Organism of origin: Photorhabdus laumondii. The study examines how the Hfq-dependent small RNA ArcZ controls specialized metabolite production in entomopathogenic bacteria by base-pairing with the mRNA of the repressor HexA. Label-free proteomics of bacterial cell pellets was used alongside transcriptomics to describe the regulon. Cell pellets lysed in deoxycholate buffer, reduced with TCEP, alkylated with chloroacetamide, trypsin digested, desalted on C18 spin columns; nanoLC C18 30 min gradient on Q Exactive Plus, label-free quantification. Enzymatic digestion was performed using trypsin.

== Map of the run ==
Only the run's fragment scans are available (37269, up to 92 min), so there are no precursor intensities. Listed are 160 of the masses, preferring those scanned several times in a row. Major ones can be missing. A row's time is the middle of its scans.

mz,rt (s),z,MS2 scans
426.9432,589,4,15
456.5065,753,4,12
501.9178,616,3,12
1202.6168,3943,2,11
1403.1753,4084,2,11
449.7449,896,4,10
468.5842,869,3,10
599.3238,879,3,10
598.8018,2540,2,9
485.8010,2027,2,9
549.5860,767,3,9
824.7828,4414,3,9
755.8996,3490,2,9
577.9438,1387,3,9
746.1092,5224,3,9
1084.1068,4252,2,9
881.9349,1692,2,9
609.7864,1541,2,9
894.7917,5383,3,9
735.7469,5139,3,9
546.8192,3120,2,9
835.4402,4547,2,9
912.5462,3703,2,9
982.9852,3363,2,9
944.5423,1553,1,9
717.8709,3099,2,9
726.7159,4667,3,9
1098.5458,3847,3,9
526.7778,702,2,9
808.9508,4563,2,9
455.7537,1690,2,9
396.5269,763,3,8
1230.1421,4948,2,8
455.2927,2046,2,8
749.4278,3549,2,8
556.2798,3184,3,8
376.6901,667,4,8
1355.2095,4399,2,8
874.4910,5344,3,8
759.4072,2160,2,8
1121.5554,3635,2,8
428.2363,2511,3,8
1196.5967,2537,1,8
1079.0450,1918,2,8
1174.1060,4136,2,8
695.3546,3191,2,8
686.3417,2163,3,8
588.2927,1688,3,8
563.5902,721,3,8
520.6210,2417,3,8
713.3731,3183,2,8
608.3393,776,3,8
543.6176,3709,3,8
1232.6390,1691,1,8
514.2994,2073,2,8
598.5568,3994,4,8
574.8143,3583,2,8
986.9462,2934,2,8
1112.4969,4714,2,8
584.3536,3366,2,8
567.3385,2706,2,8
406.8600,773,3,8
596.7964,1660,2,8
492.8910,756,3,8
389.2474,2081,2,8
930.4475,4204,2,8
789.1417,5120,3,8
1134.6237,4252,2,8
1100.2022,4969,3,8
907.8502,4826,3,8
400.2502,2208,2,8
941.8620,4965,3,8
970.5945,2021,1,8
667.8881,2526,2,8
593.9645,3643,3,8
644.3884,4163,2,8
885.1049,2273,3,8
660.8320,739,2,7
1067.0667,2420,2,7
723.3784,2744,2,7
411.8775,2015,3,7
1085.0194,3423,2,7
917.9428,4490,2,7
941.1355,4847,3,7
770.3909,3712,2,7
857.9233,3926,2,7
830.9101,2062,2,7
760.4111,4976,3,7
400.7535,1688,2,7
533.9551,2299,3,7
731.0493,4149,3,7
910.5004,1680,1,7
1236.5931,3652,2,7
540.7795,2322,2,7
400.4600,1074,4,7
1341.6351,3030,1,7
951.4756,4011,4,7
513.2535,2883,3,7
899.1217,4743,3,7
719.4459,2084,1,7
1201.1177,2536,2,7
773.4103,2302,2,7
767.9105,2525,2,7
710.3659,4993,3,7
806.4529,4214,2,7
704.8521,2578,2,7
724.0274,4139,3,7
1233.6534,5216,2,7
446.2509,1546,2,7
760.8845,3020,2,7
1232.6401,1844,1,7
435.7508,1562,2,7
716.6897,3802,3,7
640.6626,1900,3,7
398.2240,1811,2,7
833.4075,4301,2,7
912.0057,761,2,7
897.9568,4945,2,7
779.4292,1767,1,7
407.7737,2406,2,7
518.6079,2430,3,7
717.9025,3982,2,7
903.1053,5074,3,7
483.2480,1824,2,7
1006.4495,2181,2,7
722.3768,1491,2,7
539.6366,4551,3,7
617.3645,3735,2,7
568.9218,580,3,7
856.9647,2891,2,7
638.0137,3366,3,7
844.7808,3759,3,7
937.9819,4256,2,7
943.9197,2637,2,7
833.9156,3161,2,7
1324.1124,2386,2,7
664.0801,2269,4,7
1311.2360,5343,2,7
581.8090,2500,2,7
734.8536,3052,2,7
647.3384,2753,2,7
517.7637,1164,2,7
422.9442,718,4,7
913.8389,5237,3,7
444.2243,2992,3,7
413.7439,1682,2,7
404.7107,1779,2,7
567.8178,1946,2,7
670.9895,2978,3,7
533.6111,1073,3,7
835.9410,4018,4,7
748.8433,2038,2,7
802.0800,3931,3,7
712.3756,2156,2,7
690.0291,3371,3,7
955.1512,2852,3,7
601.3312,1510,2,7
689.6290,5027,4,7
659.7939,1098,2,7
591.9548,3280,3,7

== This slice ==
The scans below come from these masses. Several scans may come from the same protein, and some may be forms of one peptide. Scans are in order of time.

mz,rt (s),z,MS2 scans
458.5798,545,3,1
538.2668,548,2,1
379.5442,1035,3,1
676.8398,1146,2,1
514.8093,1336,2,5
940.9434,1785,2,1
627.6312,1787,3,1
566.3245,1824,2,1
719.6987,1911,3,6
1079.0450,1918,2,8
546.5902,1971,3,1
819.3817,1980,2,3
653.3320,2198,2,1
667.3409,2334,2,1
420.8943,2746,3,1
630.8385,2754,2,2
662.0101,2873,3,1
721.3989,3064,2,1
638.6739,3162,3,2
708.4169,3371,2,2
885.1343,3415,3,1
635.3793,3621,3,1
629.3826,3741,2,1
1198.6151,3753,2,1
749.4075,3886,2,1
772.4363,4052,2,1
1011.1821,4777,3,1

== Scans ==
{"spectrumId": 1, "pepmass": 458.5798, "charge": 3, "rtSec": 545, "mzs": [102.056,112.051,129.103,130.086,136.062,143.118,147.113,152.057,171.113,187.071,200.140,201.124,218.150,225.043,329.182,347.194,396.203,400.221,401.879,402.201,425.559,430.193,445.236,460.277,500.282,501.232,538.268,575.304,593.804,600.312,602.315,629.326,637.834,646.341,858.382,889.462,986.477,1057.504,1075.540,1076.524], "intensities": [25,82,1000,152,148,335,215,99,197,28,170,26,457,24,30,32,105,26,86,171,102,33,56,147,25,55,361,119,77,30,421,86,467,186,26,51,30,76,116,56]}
Possible sequences:
* VAKGEDKADIEAK [secure, 99%]
Peak annotations:
102.056  imm(E)
129.103  y1-H2O
130.086  y1-NH3
143.118  a2
147.113  y1
171.113  b2
187.071  int. GE
200.140  y2-H2O
201.124  y2-NH3
218.150  y2
329.182  y3-H2O
347.194  y3
400.221  b8++
401.879  y11+++
425.559  y12+++
430.193  int. KGED
445.236  y8++
460.277  y4
538.268  y10++
575.304  y5
593.804  y11-NH3++
602.315  y11++
637.834  y12++
646.341  y6
889.462  y8

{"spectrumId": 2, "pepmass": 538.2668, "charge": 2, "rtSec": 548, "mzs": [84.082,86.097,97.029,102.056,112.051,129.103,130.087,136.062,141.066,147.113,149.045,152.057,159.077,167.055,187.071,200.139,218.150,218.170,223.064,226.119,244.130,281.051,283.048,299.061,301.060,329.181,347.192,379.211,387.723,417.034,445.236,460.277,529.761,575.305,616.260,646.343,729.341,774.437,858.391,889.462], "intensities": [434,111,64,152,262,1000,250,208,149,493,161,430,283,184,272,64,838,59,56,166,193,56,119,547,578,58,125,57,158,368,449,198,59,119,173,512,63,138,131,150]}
Relative to scan 1, this peptide measures about 298.20 Da lighter. Recurring here: that scan's y1, y2, y3, y4, y5, y6, y8 and y8++.
Possible sequences:
* GEDKADIEAK [secure, 99%]
Peak annotations:
84.082  imm(K-NH3)
86.097  imm(L/I)
102.056  imm(E)
129.103  y1-H2O
130.087  y1-NH3
147.113  y1
159.077  a2
187.071  b2
200.139  y2-H2O
218.150  y2
244.130  int. DK
329.181  y3-H2O
347.192  y3
379.211  y7-NH3++
387.723  y7++
445.236  y8++
460.277  y4
575.305  y5
616.260  b6
646.343  y6
729.341  b7
774.437  y7
858.391  b8
889.462  y8

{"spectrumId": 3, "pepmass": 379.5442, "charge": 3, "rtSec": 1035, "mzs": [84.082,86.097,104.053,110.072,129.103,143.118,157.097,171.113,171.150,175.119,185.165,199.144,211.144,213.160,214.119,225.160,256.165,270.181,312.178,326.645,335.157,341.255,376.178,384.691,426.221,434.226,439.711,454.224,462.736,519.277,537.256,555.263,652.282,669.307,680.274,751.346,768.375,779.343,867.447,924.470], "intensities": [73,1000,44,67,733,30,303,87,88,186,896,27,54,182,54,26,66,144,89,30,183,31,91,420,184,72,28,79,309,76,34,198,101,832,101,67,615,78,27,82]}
Possible sequences:
* VLGVVNENHR [secure, 99%]
Peak annotations:
86.097  imm(L/I)
110.072  imm(H)
129.103  int. GV-CO
143.118  int. LG-CO
157.097  int. GV
171.113  int. LG
171.150  int. VV-CO
175.119  y1
185.165  a2
199.144  int. VV
213.160  b2
214.119  int. VN
256.165  int. GVV
270.181  b3
312.178  y2
326.645  y5-NH3++
335.157  y5++
376.178  y6-NH3++
384.691  y6++
426.221  y3
434.226  y7++
454.224  y8-NH3++
462.736  y8++
519.277  y9++
537.256  y4-H2O
555.263  y4
652.282  y5-NH3
669.307  y5
751.346  y6-NH3
768.375  y6
867.447  y7
924.470  y8

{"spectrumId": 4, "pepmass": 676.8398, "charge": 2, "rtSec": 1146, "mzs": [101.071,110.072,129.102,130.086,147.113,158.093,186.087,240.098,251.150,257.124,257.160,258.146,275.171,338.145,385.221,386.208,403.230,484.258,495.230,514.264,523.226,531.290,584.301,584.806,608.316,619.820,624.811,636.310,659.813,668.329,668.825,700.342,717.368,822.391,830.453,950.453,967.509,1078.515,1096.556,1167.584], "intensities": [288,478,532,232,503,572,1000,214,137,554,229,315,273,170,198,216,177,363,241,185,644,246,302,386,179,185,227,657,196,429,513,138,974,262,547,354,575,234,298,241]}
Possible sequences:
* NAAEHIWQQQK [secure, 99%]
Peak annotations:
101.071  imm(Q)
110.072  imm(H)
129.102  y1-H2O
130.086  y1-NH3
147.113  y1
158.093  a2
186.087  b2
240.098  b3-NH3
251.150  int. HI
257.124  b3
257.160  y2-H2O
258.146  y2-NH3
275.171  y2
338.145  int. AEH
385.221  y3-H2O
386.208  y3-NH3
403.230  y3
484.258  y7++
495.230  a5
514.264  y4-NH3
523.226  b5
531.290  y4
584.301  y9++
584.806  y9++ M+1
608.316  a6
619.820  y10++
636.310  b6
668.329  precursor-NH3++
668.825  precursor-NH3++ M+1
700.342  y5-NH3
717.368  y5
822.391  b7
830.453  y6
950.453  b8
967.509  y7
1078.515  b9
1096.556  y8
1167.584  y9

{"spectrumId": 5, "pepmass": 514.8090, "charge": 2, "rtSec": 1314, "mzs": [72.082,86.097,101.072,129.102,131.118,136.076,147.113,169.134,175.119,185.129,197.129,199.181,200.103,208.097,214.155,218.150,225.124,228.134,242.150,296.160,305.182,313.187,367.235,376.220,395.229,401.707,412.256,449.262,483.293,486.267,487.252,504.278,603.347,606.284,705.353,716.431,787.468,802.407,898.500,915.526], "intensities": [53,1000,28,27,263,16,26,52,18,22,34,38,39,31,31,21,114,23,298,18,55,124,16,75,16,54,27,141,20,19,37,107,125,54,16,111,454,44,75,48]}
Possible sequences:
* IQALVQASAK [secure, 99%]
Peak annotations:
72.082  imm(V)
86.097  imm(L/I)
101.072  imm(Q)
129.102  y1-H2O
147.113  y1
185.129  int. AL
200.103  int. QA
214.155  a2
218.150  y2
225.124  b2-NH3
228.134  int. VQ
242.150  b2
296.160  b3-NH3
305.182  y3
313.187  b3
376.220  y4
412.256  int. QALV
449.262  y9-H2O++
486.267  y5-H2O
487.252  y5-NH3
504.278  y5
603.347  y6
716.431  y7
787.468  y8
898.500  y9-NH3
915.526  y9

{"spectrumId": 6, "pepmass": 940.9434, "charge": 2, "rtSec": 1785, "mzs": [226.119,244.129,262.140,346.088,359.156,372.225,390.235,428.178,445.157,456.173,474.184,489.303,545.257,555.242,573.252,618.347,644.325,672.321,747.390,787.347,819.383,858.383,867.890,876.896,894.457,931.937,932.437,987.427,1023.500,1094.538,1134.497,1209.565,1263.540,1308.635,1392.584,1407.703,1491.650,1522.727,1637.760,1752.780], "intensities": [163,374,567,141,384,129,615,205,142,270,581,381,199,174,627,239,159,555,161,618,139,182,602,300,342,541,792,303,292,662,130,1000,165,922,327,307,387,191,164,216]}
Possible sequences:
* KDDDVVDAEFEEVKDK [secure, 99%]
Peak annotations:
226.119  b2-H2O
244.129  b2
262.140  y2
346.088  int. DDD
359.156  b3
372.225  y3-H2O
390.235  y3
445.157  int. DDDV
456.173  b4-H2O
474.184  b4
489.303  y4
545.257  a5
555.242  b5-H2O
573.252  b5
618.347  y5
644.325  a6
672.321  b6
747.390  y6
787.347  b7
819.383  y14++
858.383  b8
867.890  b15++
876.896  y15++
894.457  y7
931.937  precursor-H2O++
932.437  precursor-NH3++
987.427  b9
1023.500  y8
1094.538  y9
1134.497  b10
1209.565  y10
1263.540  b11
1308.635  y11
1392.584  b12
1407.703  y12
1491.650  b13
1522.727  y13
1637.760  y14
1752.780  y15

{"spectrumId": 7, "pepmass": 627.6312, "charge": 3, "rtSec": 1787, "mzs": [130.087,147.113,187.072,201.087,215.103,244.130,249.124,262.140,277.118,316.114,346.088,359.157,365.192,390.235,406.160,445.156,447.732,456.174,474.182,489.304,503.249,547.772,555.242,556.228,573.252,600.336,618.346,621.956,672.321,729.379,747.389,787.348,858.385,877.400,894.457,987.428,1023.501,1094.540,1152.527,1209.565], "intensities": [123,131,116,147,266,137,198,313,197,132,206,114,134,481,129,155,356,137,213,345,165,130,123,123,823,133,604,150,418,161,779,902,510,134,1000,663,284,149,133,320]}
Same neutral mass as scan 6, in a different charge state and at about the same time. Shared peaks include scan 6's y3, y4, y5, y6, y7, y8, y9 and y10.
Possible sequences:
* KDDDVVDAEFEEVKDK [secure, 99%]
Peak annotations:
130.087  y1-NH3
147.113  y1
187.072  int. DA
201.087  int. AE
215.103  int. DV
244.130  b2
249.124  int. EF-CO
262.140  y2
277.118  int. EF
316.114  int. DAE
346.088  int. DDD
359.157  b3
365.192  y6-H2O++
390.235  y3
406.160  int. EFE
445.156  int. DDDV
447.732  y7++
456.174  b4-H2O
474.182  b4
489.304  y4
503.249  y8-H2O++
547.772  y9++
555.242  b5-H2O
556.228  b5-NH3
573.252  b5
600.336  y5-H2O
618.346  y5
621.956  precursor-NH3+++
672.321  b6
729.379  y6-H2O
747.389  y6
787.348  b7
858.385  b8
894.457  y7
987.428  b9
1023.501  y8
1094.540  y9
1209.565  y10

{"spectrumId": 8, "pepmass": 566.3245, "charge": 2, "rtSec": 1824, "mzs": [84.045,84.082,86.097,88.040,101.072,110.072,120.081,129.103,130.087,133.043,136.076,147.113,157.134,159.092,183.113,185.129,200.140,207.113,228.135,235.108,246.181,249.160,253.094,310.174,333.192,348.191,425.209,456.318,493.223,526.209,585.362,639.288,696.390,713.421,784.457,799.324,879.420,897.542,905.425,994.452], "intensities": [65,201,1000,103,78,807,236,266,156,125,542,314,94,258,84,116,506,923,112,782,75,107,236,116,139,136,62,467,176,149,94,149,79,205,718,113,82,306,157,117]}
Possible sequences:
* AYIAQEPLVK [secure, 99%]
Peak annotations:
84.045  imm(E-H2O)
84.082  imm(K-NH3)
86.097  imm(L/I)
101.072  imm(Q)
129.103  y1-H2O
130.087  y1-NH3
136.076  imm(Y)
147.113  y1
157.134  int. IA-CO
185.129  int. IA
207.113  a2
235.108  b2
246.181  y2
348.191  b3
456.318  y4
585.362  y5
696.390  y6-NH3
713.421  y6
784.457  y7
897.542  y8

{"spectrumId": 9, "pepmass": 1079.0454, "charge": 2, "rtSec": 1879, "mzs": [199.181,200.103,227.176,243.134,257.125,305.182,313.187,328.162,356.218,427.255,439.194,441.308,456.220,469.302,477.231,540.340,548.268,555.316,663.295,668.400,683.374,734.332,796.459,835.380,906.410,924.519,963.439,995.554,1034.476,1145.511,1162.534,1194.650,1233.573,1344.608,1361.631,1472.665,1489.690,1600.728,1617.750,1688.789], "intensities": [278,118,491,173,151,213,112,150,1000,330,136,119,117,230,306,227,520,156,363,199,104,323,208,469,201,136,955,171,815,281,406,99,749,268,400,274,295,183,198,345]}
Possible sequences:
* LLEIAQQQAQAGATADAGDSAK [secure, 99%]
Peak annotations:
199.181  a2
200.103  int. AQ
227.176  b2
243.134  int. LE
257.125  int. QQ
305.182  y3
313.187  int. IAQ
328.162  int. AQQ
356.218  b3
427.255  int. LEIA
441.308  a4
456.220  int. AQQQ
469.302  b4
477.231  y5
540.340  b5
548.268  y6
663.295  y7
668.400  b6
734.332  y8
796.459  b7
835.380  y9
906.410  y10
924.519  b8
963.439  y11
995.554  b9
1034.476  y12
1145.511  y13-NH3
1162.534  y13
1194.650  b11
1233.573  y14
1344.608  y15-NH3
1361.631  y15
1472.665  y16-NH3
1489.690  y16
1600.728  y17-NH3
1617.750  y17
1688.789  y18

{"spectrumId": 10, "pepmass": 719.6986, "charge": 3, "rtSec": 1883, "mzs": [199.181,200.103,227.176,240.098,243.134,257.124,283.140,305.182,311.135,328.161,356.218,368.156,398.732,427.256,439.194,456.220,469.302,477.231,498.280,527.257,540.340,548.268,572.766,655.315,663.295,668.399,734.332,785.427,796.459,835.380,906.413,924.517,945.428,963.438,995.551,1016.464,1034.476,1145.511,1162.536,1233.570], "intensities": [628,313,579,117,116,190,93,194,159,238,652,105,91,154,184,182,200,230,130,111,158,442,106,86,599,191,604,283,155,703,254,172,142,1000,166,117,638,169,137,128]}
The same neutral mass as scan 9, at another charge and at about the same time. The peaks in common include scan 9's y7, y8, y9, y10, y11, y12, y13 and y14.
Possible sequences:
* LLEIAQQQAQAGATADAGDSAK [secure, 99%]
Peak annotations:
199.181  a2
200.103  int. AQ
227.176  b2
243.134  int. LE
257.124  int. QQ
305.182  y3
328.161  int. AQQ
356.218  b3
427.256  int. LEIA
456.220  int. AQQQ
469.302  b4
477.231  y5
540.340  b5
548.268  y6
572.766  y13-H2O++
663.295  y7
668.399  b6
734.332  y8
796.459  b7
835.380  y9
906.413  y10
924.517  b8
945.428  y11-H2O
963.438  y11
995.551  b9
1016.464  y12-H2O
1034.476  y12
1145.511  y13-NH3
1162.536  y13
1233.570  y14

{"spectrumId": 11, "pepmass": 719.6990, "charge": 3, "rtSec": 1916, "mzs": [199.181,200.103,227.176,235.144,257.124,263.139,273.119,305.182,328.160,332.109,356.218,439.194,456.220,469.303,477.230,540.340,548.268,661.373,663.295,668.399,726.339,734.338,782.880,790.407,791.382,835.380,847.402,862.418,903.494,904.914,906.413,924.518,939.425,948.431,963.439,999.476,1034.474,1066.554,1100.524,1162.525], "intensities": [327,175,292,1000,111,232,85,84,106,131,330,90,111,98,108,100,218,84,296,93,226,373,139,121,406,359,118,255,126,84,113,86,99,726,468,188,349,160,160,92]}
The same neutral mass as scan 9, at another charge. The peaks in common include scan 9's y6, y7, y8, y9, y10, y11, y12 and y13.
Possible sequences:
* LLEIAQQQAQAGATADAGDSAK [secure, 99%]
Peak annotations:
199.181  a2
200.103  int. AQ
227.176  b2
257.124  int. QQ
305.182  y3
328.160  int. AQQ
356.218  b3
456.220  int. AQQQ
469.303  b4
477.230  y5
540.340  b5
548.268  y6
663.295  y7
668.399  b6
734.338  y8
835.380  y9
906.413  y10
924.518  b8
963.439  y11
1034.474  y12
1162.525  y13
Probable co-eluting peptide: YVSDELSTYTHAGPGNQYR [z=3] - b2 263.139, y7 791.382, y8 862.418, y9 999.476, y10 1100.524

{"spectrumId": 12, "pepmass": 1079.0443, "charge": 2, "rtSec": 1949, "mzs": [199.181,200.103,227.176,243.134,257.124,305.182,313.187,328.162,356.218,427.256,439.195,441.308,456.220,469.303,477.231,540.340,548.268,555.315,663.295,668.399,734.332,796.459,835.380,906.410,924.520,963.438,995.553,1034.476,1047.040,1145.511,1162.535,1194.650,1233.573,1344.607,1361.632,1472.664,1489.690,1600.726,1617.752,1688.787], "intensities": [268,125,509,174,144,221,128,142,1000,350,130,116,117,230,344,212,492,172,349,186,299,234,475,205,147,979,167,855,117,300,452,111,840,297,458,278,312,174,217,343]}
Same neutral mass as scan 10, in a different charge state. Recurring here: scan 10's y7, y8, y9, y10, y11, y12, y13 and y14.
Possible sequences:
* LLEIAQQQAQAGATADAGDSAK [secure, 99%]
Peak annotations:
199.181  a2
200.103  int. AQ
227.176  b2
243.134  int. LE
257.124  int. QQ
305.182  y3
313.187  int. IAQ
328.162  int. AQQ
356.218  b3
427.256  int. LEIA
441.308  a4
456.220  int. AQQQ
469.303  b4
477.231  y5
540.340  b5
548.268  y6
663.295  y7
668.399  b6
734.332  y8
796.459  b7
835.380  y9
906.410  y10
924.520  b8
963.438  y11
995.553  b9
1034.476  y12
1145.511  y13-NH3
1162.535  y13
1194.650  b11
1233.573  y14
1344.607  y15-NH3
1361.632  y15
1472.664  y16-NH3
1489.690  y16
1600.726  y17-NH3
1617.752  y17
1688.787  y18

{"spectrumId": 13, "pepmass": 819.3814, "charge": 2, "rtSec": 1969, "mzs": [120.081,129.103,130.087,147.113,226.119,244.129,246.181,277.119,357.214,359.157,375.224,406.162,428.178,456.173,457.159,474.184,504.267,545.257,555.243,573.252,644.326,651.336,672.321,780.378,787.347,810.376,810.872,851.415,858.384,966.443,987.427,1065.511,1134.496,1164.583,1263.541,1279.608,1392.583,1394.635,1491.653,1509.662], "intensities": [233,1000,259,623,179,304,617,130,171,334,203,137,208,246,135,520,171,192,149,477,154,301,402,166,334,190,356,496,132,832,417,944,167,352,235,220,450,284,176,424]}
Against scan 7, this peptide measures about 243.12 Da lighter. Recurring here: that scan's b3, b4, b5, b6, b7, b8, b9 and y1. Moved by the same mass: scan 7's y4 to 246.181 (y2 here), y5 to 375.224 (y3 here), y6 to 504.267 (y4 here), y7 to 651.336 (y5 here), y8 to 780.378 (y6 here).
Possible sequences:
* KDDDVVDAEFEEVK [secure, 99%]
Peak annotations:
120.081  imm(F)
129.103  y1-H2O
130.087  y1-NH3
147.113  y1
226.119  b2-H2O
244.129  b2
246.181  y2
277.119  int. EF
357.214  y3-H2O
359.157  b3
375.224  y3
406.162  int. EFE
456.173  b4-H2O
457.159  b4-NH3
474.184  b4
504.267  y4
545.257  a5
555.243  b5-H2O
573.252  b5
644.326  a6
651.336  y5
672.321  b6
780.378  y6
787.347  b7
810.376  precursor-H2O++
810.872  precursor-NH3++
851.415  y7
858.384  b8
966.443  y8
987.427  b9
1065.511  y9
1134.496  b10
1164.583  y10
1263.541  b11
1279.608  y11
1392.583  b12
1394.635  y12
1491.653  b13
1509.662  y13

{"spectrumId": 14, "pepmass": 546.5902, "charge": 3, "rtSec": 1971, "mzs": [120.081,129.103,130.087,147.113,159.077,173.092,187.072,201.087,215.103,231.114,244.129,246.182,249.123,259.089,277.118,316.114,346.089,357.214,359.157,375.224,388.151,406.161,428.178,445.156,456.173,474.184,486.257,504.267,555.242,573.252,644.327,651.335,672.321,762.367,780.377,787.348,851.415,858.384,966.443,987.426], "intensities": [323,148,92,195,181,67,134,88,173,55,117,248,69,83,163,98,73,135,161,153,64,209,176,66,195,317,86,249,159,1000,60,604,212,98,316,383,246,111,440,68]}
The same neutral mass as scan 13, at another charge and at about the same time. Shared peaks include that scan's y1, y2, y3, y4, y5, y6, y7 and y8.
Possible sequences:
* KDDDVVDAEFEEVK [secure, 99%]
Peak annotations:
120.081  imm(F)
129.103  y1-H2O
130.087  y1-NH3
147.113  y1
159.077  int. DA-CO
173.092  int. AE-CO
187.072  int. DA
201.087  int. AE
215.103  int. DV
244.129  b2
246.182  y2
249.123  int. EF-CO
259.089  int. EE
277.118  int. EF
316.114  int. DAE
346.089  int. DDD
357.214  y3-H2O
359.157  b3
375.224  y3
388.151  int. EFE-H2O
406.161  int. EFE
445.156  int. DDDV
456.173  b4-H2O
474.184  b4
486.257  y4-H2O
504.267  y4
555.242  b5-H2O
573.252  b5
644.327  a6
651.335  y5
672.321  b6
762.367  y6-H2O
780.377  y6
787.348  b7
851.415  y7
858.384  b8
966.443  y8
987.426  b9

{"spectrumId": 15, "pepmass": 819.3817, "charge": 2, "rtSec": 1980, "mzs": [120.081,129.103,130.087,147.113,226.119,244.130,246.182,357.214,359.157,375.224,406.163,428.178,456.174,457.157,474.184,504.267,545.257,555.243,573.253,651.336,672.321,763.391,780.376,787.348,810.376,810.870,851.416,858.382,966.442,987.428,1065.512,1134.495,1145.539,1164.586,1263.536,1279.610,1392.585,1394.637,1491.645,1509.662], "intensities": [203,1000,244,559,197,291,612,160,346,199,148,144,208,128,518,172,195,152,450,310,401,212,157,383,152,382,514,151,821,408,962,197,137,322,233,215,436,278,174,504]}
Same neutral mass as scan 14, at another charge and at about the same time. Shared peaks include that scan's y1, y2, y3, y4, y5, y6, y7 and y8.
Possible sequences:
* KDDDVVDAEFEEVK [secure, 99%]
Peak annotations:
120.081  imm(F)
129.103  y1-H2O
130.087  y1-NH3
147.113  y1
226.119  b2-H2O
244.130  b2
246.182  y2
357.214  y3-H2O
359.157  b3
375.224  y3
406.163  int. EFE
456.174  b4-H2O
457.157  b4-NH3
474.184  b4
504.267  y4
545.257  a5
555.243  b5-H2O
573.253  b5
651.336  y5
672.321  b6
780.376  y6
787.348  b7
810.376  precursor-H2O++
810.870  precursor-NH3++
851.416  y7
858.382  b8
966.442  y8
987.428  b9
1065.512  y9
1134.495  b10
1164.586  y10
1263.536  b11
1279.610  y11
1392.585  b12
1394.637  y12
1491.645  b13
1509.662  y13

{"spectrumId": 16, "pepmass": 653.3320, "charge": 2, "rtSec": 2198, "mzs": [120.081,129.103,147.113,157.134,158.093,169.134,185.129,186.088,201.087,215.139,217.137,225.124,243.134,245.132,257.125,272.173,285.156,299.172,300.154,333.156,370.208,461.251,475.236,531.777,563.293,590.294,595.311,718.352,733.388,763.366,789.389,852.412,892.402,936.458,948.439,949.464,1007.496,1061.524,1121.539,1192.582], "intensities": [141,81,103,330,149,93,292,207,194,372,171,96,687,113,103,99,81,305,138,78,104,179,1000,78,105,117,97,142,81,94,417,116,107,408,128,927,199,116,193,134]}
Possible sequences:
* IANAFAQEWQK [secure, 99%]
Peak annotations:
120.081  imm(F)
129.103  y1-H2O
147.113  y1
157.134  a2
185.129  b2
257.125  int. ANA
299.172  b3
333.156  int. NAF
370.208  b4
461.251  y3
590.294  y4
718.352  y5
789.389  y6
936.458  y7
1007.496  y8
1121.539  y9
1192.582  y10

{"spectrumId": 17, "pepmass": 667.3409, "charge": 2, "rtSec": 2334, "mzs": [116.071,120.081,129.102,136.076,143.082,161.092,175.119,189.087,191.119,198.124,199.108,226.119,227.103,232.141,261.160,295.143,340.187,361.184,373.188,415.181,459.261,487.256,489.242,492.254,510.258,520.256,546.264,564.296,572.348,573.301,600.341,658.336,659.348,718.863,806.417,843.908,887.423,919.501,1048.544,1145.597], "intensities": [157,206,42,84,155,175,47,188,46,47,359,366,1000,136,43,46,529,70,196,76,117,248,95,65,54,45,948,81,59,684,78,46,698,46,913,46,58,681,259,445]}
Possible sequences:
* STPELFIGQEGR [secure, 99%]
Peak annotations:
120.081  imm(F)
161.092  a2
175.119  y1
189.087  b2
199.108  int. TP
227.103  int. PE
232.141  y2
261.160  int. LF
340.187  int. PEL
361.184  y3
415.181  b4
487.256  int. PELF
489.242  y4
510.258  b5-H2O
546.264  y5
564.296  y10-H2O++
573.301  y10++
600.341  int. PELFI
658.336  precursor-H2O++
659.348  y6
806.417  y7
919.501  y8
1048.544  y9
1145.597  y10

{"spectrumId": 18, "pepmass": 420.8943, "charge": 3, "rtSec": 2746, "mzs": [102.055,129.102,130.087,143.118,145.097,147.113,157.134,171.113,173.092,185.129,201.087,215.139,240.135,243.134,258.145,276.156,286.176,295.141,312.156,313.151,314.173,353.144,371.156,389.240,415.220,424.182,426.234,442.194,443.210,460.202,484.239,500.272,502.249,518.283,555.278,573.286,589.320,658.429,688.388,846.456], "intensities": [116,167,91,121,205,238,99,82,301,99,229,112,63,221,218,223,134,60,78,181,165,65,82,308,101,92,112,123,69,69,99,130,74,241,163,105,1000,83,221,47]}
Possible sequences:
* TAIESAVAELEK [secure, 99%]
Peak annotations:
102.055  imm(E)
129.102  y1-H2O
130.087  y1-NH3
143.118  int. AV-CO
145.097  a2
147.113  y1
157.134  int. AI-CO
171.113  int. AV
173.092  b2
185.129  int. AI
201.087  int. AE
215.139  int. IE-CO
243.134  int. IE
258.145  y2-H2O
276.156  y2
286.176  b3
314.173  int. AIE
389.240  y3
415.220  b4
443.210  int. AELE
484.239  b5-H2O
500.272  y4-H2O
502.249  b5
518.283  y4
555.278  b6-H2O
573.286  b6
589.320  y5
688.388  y6
846.456  y8

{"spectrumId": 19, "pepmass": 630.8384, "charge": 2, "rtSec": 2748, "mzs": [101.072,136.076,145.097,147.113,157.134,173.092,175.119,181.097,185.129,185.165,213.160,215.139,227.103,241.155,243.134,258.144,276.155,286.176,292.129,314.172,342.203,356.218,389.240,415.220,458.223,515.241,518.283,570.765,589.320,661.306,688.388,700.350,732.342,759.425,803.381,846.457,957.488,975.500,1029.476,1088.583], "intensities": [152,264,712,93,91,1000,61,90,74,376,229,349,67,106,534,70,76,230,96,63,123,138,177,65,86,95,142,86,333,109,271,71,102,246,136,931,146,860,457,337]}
Same neutral mass as scan 18, at another charge and at about the same time. Recurring here: scan 18's b4, y1, y2, y3, y4, y5, y6 and y8.
Possible sequences:
* TAIESAVAELEK [secure, 99%]
Peak annotations:
145.097  a2
147.113  y1
157.134  int. AI-CO
173.092  b2
185.129  int. AI
215.139  int. IE-CO
243.134  int. IE
258.144  y2-H2O
276.155  y2
286.176  b3
314.172  int. AIE
389.240  y3
415.220  b4
518.283  y4
589.320  y5
688.388  y6
759.425  y7
846.457  y8
957.488  y9-H2O
975.500  y9
1088.583  y10

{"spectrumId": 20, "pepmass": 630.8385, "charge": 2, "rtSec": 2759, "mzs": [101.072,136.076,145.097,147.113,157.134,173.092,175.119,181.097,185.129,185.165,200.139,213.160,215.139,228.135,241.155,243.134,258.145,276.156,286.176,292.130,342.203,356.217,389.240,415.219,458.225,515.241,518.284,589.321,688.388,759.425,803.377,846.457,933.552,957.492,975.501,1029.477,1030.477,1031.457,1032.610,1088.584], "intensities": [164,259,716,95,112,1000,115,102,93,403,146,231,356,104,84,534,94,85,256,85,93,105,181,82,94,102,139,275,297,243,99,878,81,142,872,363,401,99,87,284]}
Same precursor as scan 19 and at about the same time. Recurring here: scan 19's y3, y4, y5, y6, y7, y8, y9 and y10.
Possible sequences:
* TAIESAVAELEK [secure, 99%]
Peak annotations:
145.097  a2
147.113  y1
157.134  int. AI-CO
173.092  b2
185.129  int. AI
215.139  int. IE-CO
243.134  int. IE
258.145  y2-H2O
276.156  y2
286.176  b3
389.240  y3
415.219  b4
518.284  y4
589.321  y5
688.388  y6
759.425  y7
846.457  y8
957.492  y9-H2O
975.501  y9
1088.584  y10

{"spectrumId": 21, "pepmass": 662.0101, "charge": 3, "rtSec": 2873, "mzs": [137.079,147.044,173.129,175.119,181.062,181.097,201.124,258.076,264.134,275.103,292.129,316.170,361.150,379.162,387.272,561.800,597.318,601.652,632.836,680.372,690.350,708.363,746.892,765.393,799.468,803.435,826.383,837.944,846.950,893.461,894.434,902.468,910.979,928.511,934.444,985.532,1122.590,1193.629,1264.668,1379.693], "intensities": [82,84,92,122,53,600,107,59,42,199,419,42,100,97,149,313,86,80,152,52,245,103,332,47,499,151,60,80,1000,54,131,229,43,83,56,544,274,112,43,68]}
Possible sequences:
* YQSIIDAAHGEPSLDVIR [secure, 99%]
Peak annotations:
173.129  int. SI-CO
175.119  y1
201.124  int. SI
264.134  a2
275.103  b2-NH3
292.129  b2
361.150  b3-H2O
379.162  b3
387.272  y3
561.800  y10++
597.318  y11++
632.836  y12++
690.350  y13++
746.892  y14++
799.468  y7
803.435  y15++
837.944  y16-H2O++
846.950  y16++
902.468  y17-NH3++
910.979  y17++
928.511  y8
985.532  y9
1122.590  y10
1193.629  y11
1264.668  y12
1379.693  y13

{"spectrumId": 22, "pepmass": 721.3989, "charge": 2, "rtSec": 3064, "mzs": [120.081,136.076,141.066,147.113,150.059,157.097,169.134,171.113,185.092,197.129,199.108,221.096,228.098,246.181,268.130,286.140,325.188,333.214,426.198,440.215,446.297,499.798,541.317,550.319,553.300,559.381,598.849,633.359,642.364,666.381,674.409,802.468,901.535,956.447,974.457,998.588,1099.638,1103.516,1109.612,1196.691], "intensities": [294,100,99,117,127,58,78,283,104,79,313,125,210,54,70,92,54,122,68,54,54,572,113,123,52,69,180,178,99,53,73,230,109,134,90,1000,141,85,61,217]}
Possible sequences:
* GTSPTPVQDLLSVK [secure, 99%]
Peak annotations:
141.066  b2-H2O
147.113  y1
157.097  int. SP-CO
169.134  int. PV-CO
171.113  int. PT-CO
185.092  int. SP
197.129  int. PV
199.108  int. PT
228.098  b3-H2O
246.181  y2
268.130  int. TSP-H2O
286.140  int. TSP
325.188  int. PVQ
333.214  y3
426.198  b5-H2O
440.215  int. PVQD
446.297  y4
499.798  y9++
541.317  y10-H2O++
550.319  y10++
553.300  int. PVQDL
559.381  y5
598.849  y11++
633.359  y12-H2O++
642.364  y12++
666.381  int. PVQDLL
674.409  y6
802.468  y7
901.535  y8
998.588  y9
1099.638  y10
1196.691  y11

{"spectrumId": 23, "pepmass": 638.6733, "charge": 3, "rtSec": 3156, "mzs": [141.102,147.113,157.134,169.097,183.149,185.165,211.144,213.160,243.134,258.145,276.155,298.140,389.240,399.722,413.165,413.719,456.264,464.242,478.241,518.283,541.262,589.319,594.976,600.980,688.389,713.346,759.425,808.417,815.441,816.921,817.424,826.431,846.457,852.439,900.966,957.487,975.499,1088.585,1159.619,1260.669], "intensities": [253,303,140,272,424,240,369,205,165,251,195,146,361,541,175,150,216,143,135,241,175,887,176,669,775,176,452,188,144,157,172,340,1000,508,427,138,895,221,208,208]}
Compared with scan 20, this peptide measures about 653.34 Da heavier. Shared peaks include that scan's y3, y4, y5, y6, y7, y8, y9 and y10. Shifted by that mass: that scan's b2 to 826.431 (b8 here).
Possible sequences:
* LPAEDKTAIESAVAELEK [secure, 99%]
Peak annotations:
141.102  int. PA-CO
147.113  y1
169.097  int. PA
183.149  a2
211.144  b2
243.134  int. IE
258.145  y2-H2O
276.155  y2
298.140  int. PAE
389.240  y3
413.165  int. PAED
413.719  b8++
518.283  y4
541.262  int. PAEDK
589.319  y5
600.980  y17+++
688.389  y6
759.425  y7
808.417  b8-H2O
816.921  y15++
817.424  y15++ M+1
826.431  b8
846.457  y8
852.439  y16++
900.966  y17++
957.487  y9-H2O
975.499  y9
1088.585  y10
1159.619  y11
1260.669  y12

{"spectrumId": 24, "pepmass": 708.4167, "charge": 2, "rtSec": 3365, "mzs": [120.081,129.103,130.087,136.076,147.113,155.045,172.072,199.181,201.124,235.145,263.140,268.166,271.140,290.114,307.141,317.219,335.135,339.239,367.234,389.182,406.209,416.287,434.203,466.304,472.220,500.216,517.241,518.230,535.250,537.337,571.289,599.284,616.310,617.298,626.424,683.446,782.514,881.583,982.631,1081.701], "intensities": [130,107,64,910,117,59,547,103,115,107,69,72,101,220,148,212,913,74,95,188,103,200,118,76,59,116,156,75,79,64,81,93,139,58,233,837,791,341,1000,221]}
Possible sequences:
* GNYVTVVGPIVGLK [secure, 99%]
Peak annotations:
129.103  y1-H2O
130.087  y1-NH3
136.076  imm(Y)
147.113  y1
155.045  b2-NH3
172.072  b2
201.124  int. VT
235.145  int. YV-CO
263.140  int. YV
268.166  int. GPI
307.141  a3
317.219  y3
335.135  b3
367.234  int. VGPI
406.209  a4
416.287  y4
434.203  b4
517.241  b5-H2O
518.230  b5-NH3
535.250  b5
616.310  b6-H2O
617.298  b6-NH3
626.424  y6
683.446  y7
782.514  y8
881.583  y9
982.631  y10
1081.701  y11

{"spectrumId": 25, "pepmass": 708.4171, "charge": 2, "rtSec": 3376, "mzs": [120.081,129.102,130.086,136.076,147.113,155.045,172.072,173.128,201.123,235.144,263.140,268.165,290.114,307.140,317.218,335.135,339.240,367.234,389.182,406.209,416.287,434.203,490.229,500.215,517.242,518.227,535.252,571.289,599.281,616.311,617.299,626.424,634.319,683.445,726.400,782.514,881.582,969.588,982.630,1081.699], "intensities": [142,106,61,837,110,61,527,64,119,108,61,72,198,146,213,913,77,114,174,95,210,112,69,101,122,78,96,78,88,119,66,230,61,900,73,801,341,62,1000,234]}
Same precursor as scan 24 and at about the same time. The peaks in common include scan 24's y3, y4, y6, y7, y8, y9, y10 and y11.
Possible sequences:
* GNYVTVVGPIVGLK [secure, 99%]
Peak annotations:
129.102  y1-H2O
130.086  y1-NH3
136.076  imm(Y)
147.113  y1
155.045  b2-NH3
172.072  b2
173.128  int. VT-CO
201.123  int. VT
235.144  int. YV-CO
263.140  int. YV
268.165  int. GPI
307.140  a3
317.218  y3
335.135  b3
367.234  int. VGPI
406.209  a4
416.287  y4
434.203  b4
517.242  b5-H2O
518.227  b5-NH3
535.252  b5
616.311  b6-H2O
617.299  b6-NH3
626.424  y6
634.319  b6
683.445  y7
782.514  y8
881.582  y9
982.630  y10
1081.699  y11

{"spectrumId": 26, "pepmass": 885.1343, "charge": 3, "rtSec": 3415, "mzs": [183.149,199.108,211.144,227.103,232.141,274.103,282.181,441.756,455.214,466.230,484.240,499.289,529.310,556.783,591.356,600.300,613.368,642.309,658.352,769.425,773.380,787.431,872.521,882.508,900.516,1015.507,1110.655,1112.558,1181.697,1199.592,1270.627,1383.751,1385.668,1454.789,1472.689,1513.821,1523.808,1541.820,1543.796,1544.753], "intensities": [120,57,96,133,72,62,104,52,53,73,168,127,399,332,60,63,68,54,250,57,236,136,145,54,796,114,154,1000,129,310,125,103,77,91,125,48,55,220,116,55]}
Possible sequences:
* TRLEISSLPLASDASPELDEPSLGR [probable, 90%]
Peak annotations:
183.149  int. LP-CO
199.108  int. PE-CO
211.144  int. LP
227.103  int. PE
232.141  y2
274.103  int. ASD
282.181  int. PLA
441.756  b8-H2O++
455.214  int. PELD
484.240  int. PLASD
499.289  b9++
529.310  y5
556.783  y10++
600.300  y11++
613.368  b5
658.352  y6
769.425  b7-H2O
773.380  y7
787.431  b7
872.521  a8
882.508  b8-H2O
900.516  b8
1015.507  y9
1110.655  b10
1112.558  y10
1181.697  b11
1199.592  y11
1270.627  y12
1383.751  b13
1385.668  y13
1454.789  b14
1472.689  y14
1513.821  a15
1523.808  b15-H2O
1541.820  b15

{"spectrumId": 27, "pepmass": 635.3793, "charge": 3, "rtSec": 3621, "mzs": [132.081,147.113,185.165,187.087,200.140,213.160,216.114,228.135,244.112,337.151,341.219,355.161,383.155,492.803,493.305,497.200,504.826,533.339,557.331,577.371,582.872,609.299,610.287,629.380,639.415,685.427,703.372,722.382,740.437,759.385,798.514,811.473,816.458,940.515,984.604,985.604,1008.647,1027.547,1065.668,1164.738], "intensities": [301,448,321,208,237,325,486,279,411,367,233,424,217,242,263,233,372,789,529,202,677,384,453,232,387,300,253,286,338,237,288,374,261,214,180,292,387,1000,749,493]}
Possible sequences:
* QDGVNLIVGPLLKPDVVK [probable, 90%]
Peak annotations:
147.113  y1
185.165  int. IV-CO
200.140  int. NL-CO
213.160  int. IV
228.135  int. NL
341.219  int. NLI
383.155  b4-NH3
497.200  b5-NH3
504.826  y9++
533.339  y10++
557.331  y5
582.872  y11++
609.299  b6-H2O
610.287  b6-NH3
629.380  precursor-H2O+++
639.415  y12++
685.427  y6
722.382  b7-H2O
798.514  y7
1008.647  y9
1065.668  y10
1164.738  y11

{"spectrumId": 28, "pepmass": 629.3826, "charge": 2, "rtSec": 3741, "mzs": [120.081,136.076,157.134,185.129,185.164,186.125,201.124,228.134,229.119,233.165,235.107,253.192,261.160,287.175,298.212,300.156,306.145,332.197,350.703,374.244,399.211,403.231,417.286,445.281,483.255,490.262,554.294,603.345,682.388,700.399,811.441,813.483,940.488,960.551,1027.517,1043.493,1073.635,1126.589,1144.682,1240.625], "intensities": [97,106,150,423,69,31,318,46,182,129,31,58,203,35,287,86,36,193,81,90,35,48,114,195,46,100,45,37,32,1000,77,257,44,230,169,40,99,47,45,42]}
Possible sequences:
* IALFLPLSGQAK [secure, 99%]
Peak annotations:
120.081  imm(F)
157.134  a2
185.129  b2
201.124  y2-NH3
233.165  int. LF-CO
261.160  int. LF
298.212  b3
332.197  int. ALF
350.703  y7++
374.244  int. LFL
403.231  y4
417.286  a4
445.281  b4
483.255  int. PLSGQ
490.262  y5
554.294  int. PLSGQA
603.345  y6
682.388  y7-H2O
700.399  y7
813.483  y8
960.551  y9
1073.635  y10
1144.682  y11
Probable co-eluting peptide: DLAAYLNVSEGELLHSR [z=3] - b2 229.119, b3 300.156, y3 399.211, y7 811.441, y8 940.488, y9 1027.517, y10 1126.589, y11 1240.625

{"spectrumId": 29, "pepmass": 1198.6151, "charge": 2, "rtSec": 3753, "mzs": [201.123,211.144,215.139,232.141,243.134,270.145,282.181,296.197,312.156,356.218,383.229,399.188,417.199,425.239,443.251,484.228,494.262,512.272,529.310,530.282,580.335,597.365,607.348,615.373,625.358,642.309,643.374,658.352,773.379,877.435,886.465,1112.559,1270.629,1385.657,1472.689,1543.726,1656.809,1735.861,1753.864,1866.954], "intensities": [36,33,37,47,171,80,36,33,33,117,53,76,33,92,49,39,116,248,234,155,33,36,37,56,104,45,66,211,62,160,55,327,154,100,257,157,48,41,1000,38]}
Relative to scan 26, this peptide measures about 257.17 Da lighter. Shared peaks include scan 26's y2, y5, y6, y7, y10, y12, y13 and y14.
Possible sequences:
* LEISSLPLASDASPELDEPSLGR [secure, 99%]
Peak annotations:
201.123  int. IS
211.144  int. LP
215.139  a2
232.141  y2
243.134  b2
282.181  int. PLA
356.218  b3
417.199  int. EISS
425.239  b4-H2O
443.251  b4
512.272  b5-H2O
529.310  y5
530.282  b5
625.358  b6-H2O
658.352  y6
773.379  y7
877.435  y17++
886.465  y8
1112.559  y10
1270.629  y12
1385.657  y13
1472.689  y14
1543.726  y15
1656.809  y16
1735.861  y17-H2O
1753.864  y17
1866.954  y18

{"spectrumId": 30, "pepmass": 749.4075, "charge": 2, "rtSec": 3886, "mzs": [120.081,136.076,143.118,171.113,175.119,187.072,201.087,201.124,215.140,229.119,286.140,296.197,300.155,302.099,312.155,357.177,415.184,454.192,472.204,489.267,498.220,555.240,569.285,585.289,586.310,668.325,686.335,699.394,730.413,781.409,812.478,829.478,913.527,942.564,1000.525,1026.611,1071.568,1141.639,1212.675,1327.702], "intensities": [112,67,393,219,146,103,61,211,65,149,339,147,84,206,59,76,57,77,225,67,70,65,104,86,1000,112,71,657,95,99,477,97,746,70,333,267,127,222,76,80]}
Possible sequences:
* GIDADLTILPQWR [secure, 99%]
Peak annotations:
143.118  a2
171.113  b2
175.119  y1
187.072  int. DA
201.124  int. ID-CO
215.140  int. LT
229.119  int. ID
286.140  b3
300.155  int. IDA
302.099  int. DAD
357.177  b4
415.184  int. IDAD
454.192  b5-H2O
472.204  b5
569.285  y4-NH3
585.289  b6
586.310  y4
668.325  b7-H2O
686.335  b7
699.394  y5
781.409  b8-H2O
812.478  y6
913.527  y7
1026.611  y8
1141.639  y9
1212.675  y10
1327.702  y11

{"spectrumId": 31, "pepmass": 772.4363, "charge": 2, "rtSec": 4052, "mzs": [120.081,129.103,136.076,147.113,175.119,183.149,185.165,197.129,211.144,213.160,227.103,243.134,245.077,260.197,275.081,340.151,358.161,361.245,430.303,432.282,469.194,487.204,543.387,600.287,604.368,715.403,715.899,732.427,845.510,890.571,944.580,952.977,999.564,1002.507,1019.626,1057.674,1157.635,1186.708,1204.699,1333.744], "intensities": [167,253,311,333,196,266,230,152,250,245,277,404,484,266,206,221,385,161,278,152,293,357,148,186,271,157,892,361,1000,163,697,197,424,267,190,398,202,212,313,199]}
Possible sequences:
* LPEGQEFTVIGLLK [probable, 90%]
Peak annotations:
120.081  imm(F)
129.103  y1-H2O
147.113  y1
183.149  a2
211.144  b2
260.197  y2
430.303  y4
543.387  y5
715.899  y13++
890.571  y8
1204.699  y11
1333.744  y12
Probable co-eluting peptide: EDLELVLQTAATLK [z=2] - b2 245.077, b3 358.161, y3 361.245, y4 432.282, b4 487.204, b5 600.287, y6 604.368, y7 732.427, y8 845.510, y9 944.580, y10 1057.674, y11 1186.708

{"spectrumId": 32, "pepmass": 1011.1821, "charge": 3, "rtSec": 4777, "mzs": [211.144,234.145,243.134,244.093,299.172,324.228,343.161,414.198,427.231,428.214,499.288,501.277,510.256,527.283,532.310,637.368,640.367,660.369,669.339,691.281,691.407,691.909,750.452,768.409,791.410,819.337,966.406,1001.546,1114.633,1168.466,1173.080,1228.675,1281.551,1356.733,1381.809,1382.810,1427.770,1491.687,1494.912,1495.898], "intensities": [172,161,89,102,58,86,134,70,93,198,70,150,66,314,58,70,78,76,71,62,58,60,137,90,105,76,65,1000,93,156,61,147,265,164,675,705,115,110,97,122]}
Possible sequences:
* LEMEGMQFSDIPLIAGANLPLMQQAVSK [secure, 99%]
Peak annotations:
211.144  int. IP
234.145  y2
243.134  b2
324.228  int. IPL
427.231  int. QQAV
501.277  y9++
532.310  y5
660.369  y6
669.339  int. PLMQQA
691.281  b6
791.410  y7
819.337  b7
966.406  b8
1001.546  y9
1114.633  y10
1168.466  b10
1228.675  y11
1281.551  b11
1356.733  y13
1427.770  y14
1491.687  b13
Probable co-eluting peptide: AINEVIPQLQLVNEILSK [z=2] - b3 299.172, b4 428.214, b5 527.283, b6 640.367, y12 1381.809

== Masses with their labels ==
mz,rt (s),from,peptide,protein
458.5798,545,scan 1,VAKGEDKADIEAK,dnaK
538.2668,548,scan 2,GEDKADIEAK,dnaK
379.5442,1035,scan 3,VLGVVNENHR,Slp family lipoprotein (A0A6L9JP30)
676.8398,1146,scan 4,NAAEHIWQQQK,Penicillin-binding protein activator LpoA (A0A6L9JLI5)
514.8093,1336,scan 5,IQALVQASAK,dnaK
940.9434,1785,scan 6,KDDDVVDAEFEEVKDK,dnaK
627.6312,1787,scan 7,KDDDVVDAEFEEVKDK,dnaK
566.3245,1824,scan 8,AYIAQEPLVK,Penicillin-binding protein activator LpoA (A0A6L9JLI5)
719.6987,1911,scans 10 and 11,LLEIAQQQAQAGATADAGDSAK,dnaK
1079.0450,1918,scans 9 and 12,LLEIAQQQAQAGATADAGDSAK,dnaK
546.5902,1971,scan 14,KDDDVVDAEFEEVK,dnaK
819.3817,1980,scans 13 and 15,KDDDVVDAEFEEVK,dnaK
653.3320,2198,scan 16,IANAFAQEWQK,Penicillin-binding protein activator LpoA (A0A6L9JLI5)
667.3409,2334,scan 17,STPELFIGQEGR,Slp family lipoprotein (A0A6L9JP30)
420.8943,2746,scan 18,TAIESAVAELEK,dnaK
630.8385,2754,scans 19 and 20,TAIESAVAELEK,dnaK
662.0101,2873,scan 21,YQSIIDAAHGEPSLDVIR,Penicillin-binding protein activator LpoA (A0A6L9JLI5)
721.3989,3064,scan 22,GTSPTPVQDLLSVK,Slp family lipoprotein (A0A6L9JP30)
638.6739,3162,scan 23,LPAEDKTAIESAVAELEK,dnaK
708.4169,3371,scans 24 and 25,GNYVTVVGPIVGLK,Slp family lipoprotein (A0A6L9JP30)
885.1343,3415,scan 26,TRLEISSLPLASDASPELDEPSLGR,Slp family lipoprotein (A0A6L9JP30)
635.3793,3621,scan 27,QDGVNLIVGPLLKPDVVK,Penicillin-binding protein activator LpoA (A0A6L9JLI5)
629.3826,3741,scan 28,IALFLPLSGQAK,Penicillin-binding protein activator LpoA (A0A6L9JLI5)
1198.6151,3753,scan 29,LEISSLPLASDASPELDEPSLGR,Slp family lipoprotein (A0A6L9JP30)
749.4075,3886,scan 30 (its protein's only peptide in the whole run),GIDADLTILPQWR,AsmA family protein (A0A6L9JHV0) (rests on one peptide)
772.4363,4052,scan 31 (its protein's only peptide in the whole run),LPEGQEFTVIGLLK,DNA-binding protein (A0A6L9JQN6) (rests on one peptide)
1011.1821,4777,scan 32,LEMEGMQFSDIPLIAGANLPLMQQAVSK,Penicillin-binding protein activator LpoA (A0A6L9JLI5)

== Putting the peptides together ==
- Scans 1, 2, 5, 6, 7, 9, 10, 11, 12, 13, 14, 15, 18, 19, 20 and 23: 8 peptides of Chaperone protein DnaK (dnaK, Q7N8Y4). These scans cover residues 557-635 of its 636 residues.
- Scans 3, 17, 22, 24, 25, 26 and 29: 6 peptides of Slp family lipoprotein (GPY51_06350, A0A6L9JP30). These scans cover residues 34-59, 64-98 and 114-127 of its 192 residues.
- Scans 4, 8, 16, 21, 27, 28 and 32: 7 peptides of Penicillin-binding protein activator LpoA (GPY51_09115, A0A6L9JLI5). These scans cover residues 51-78, 172-183, 280-297, 335-345, 361-371 and 486-513 of its 580 residues.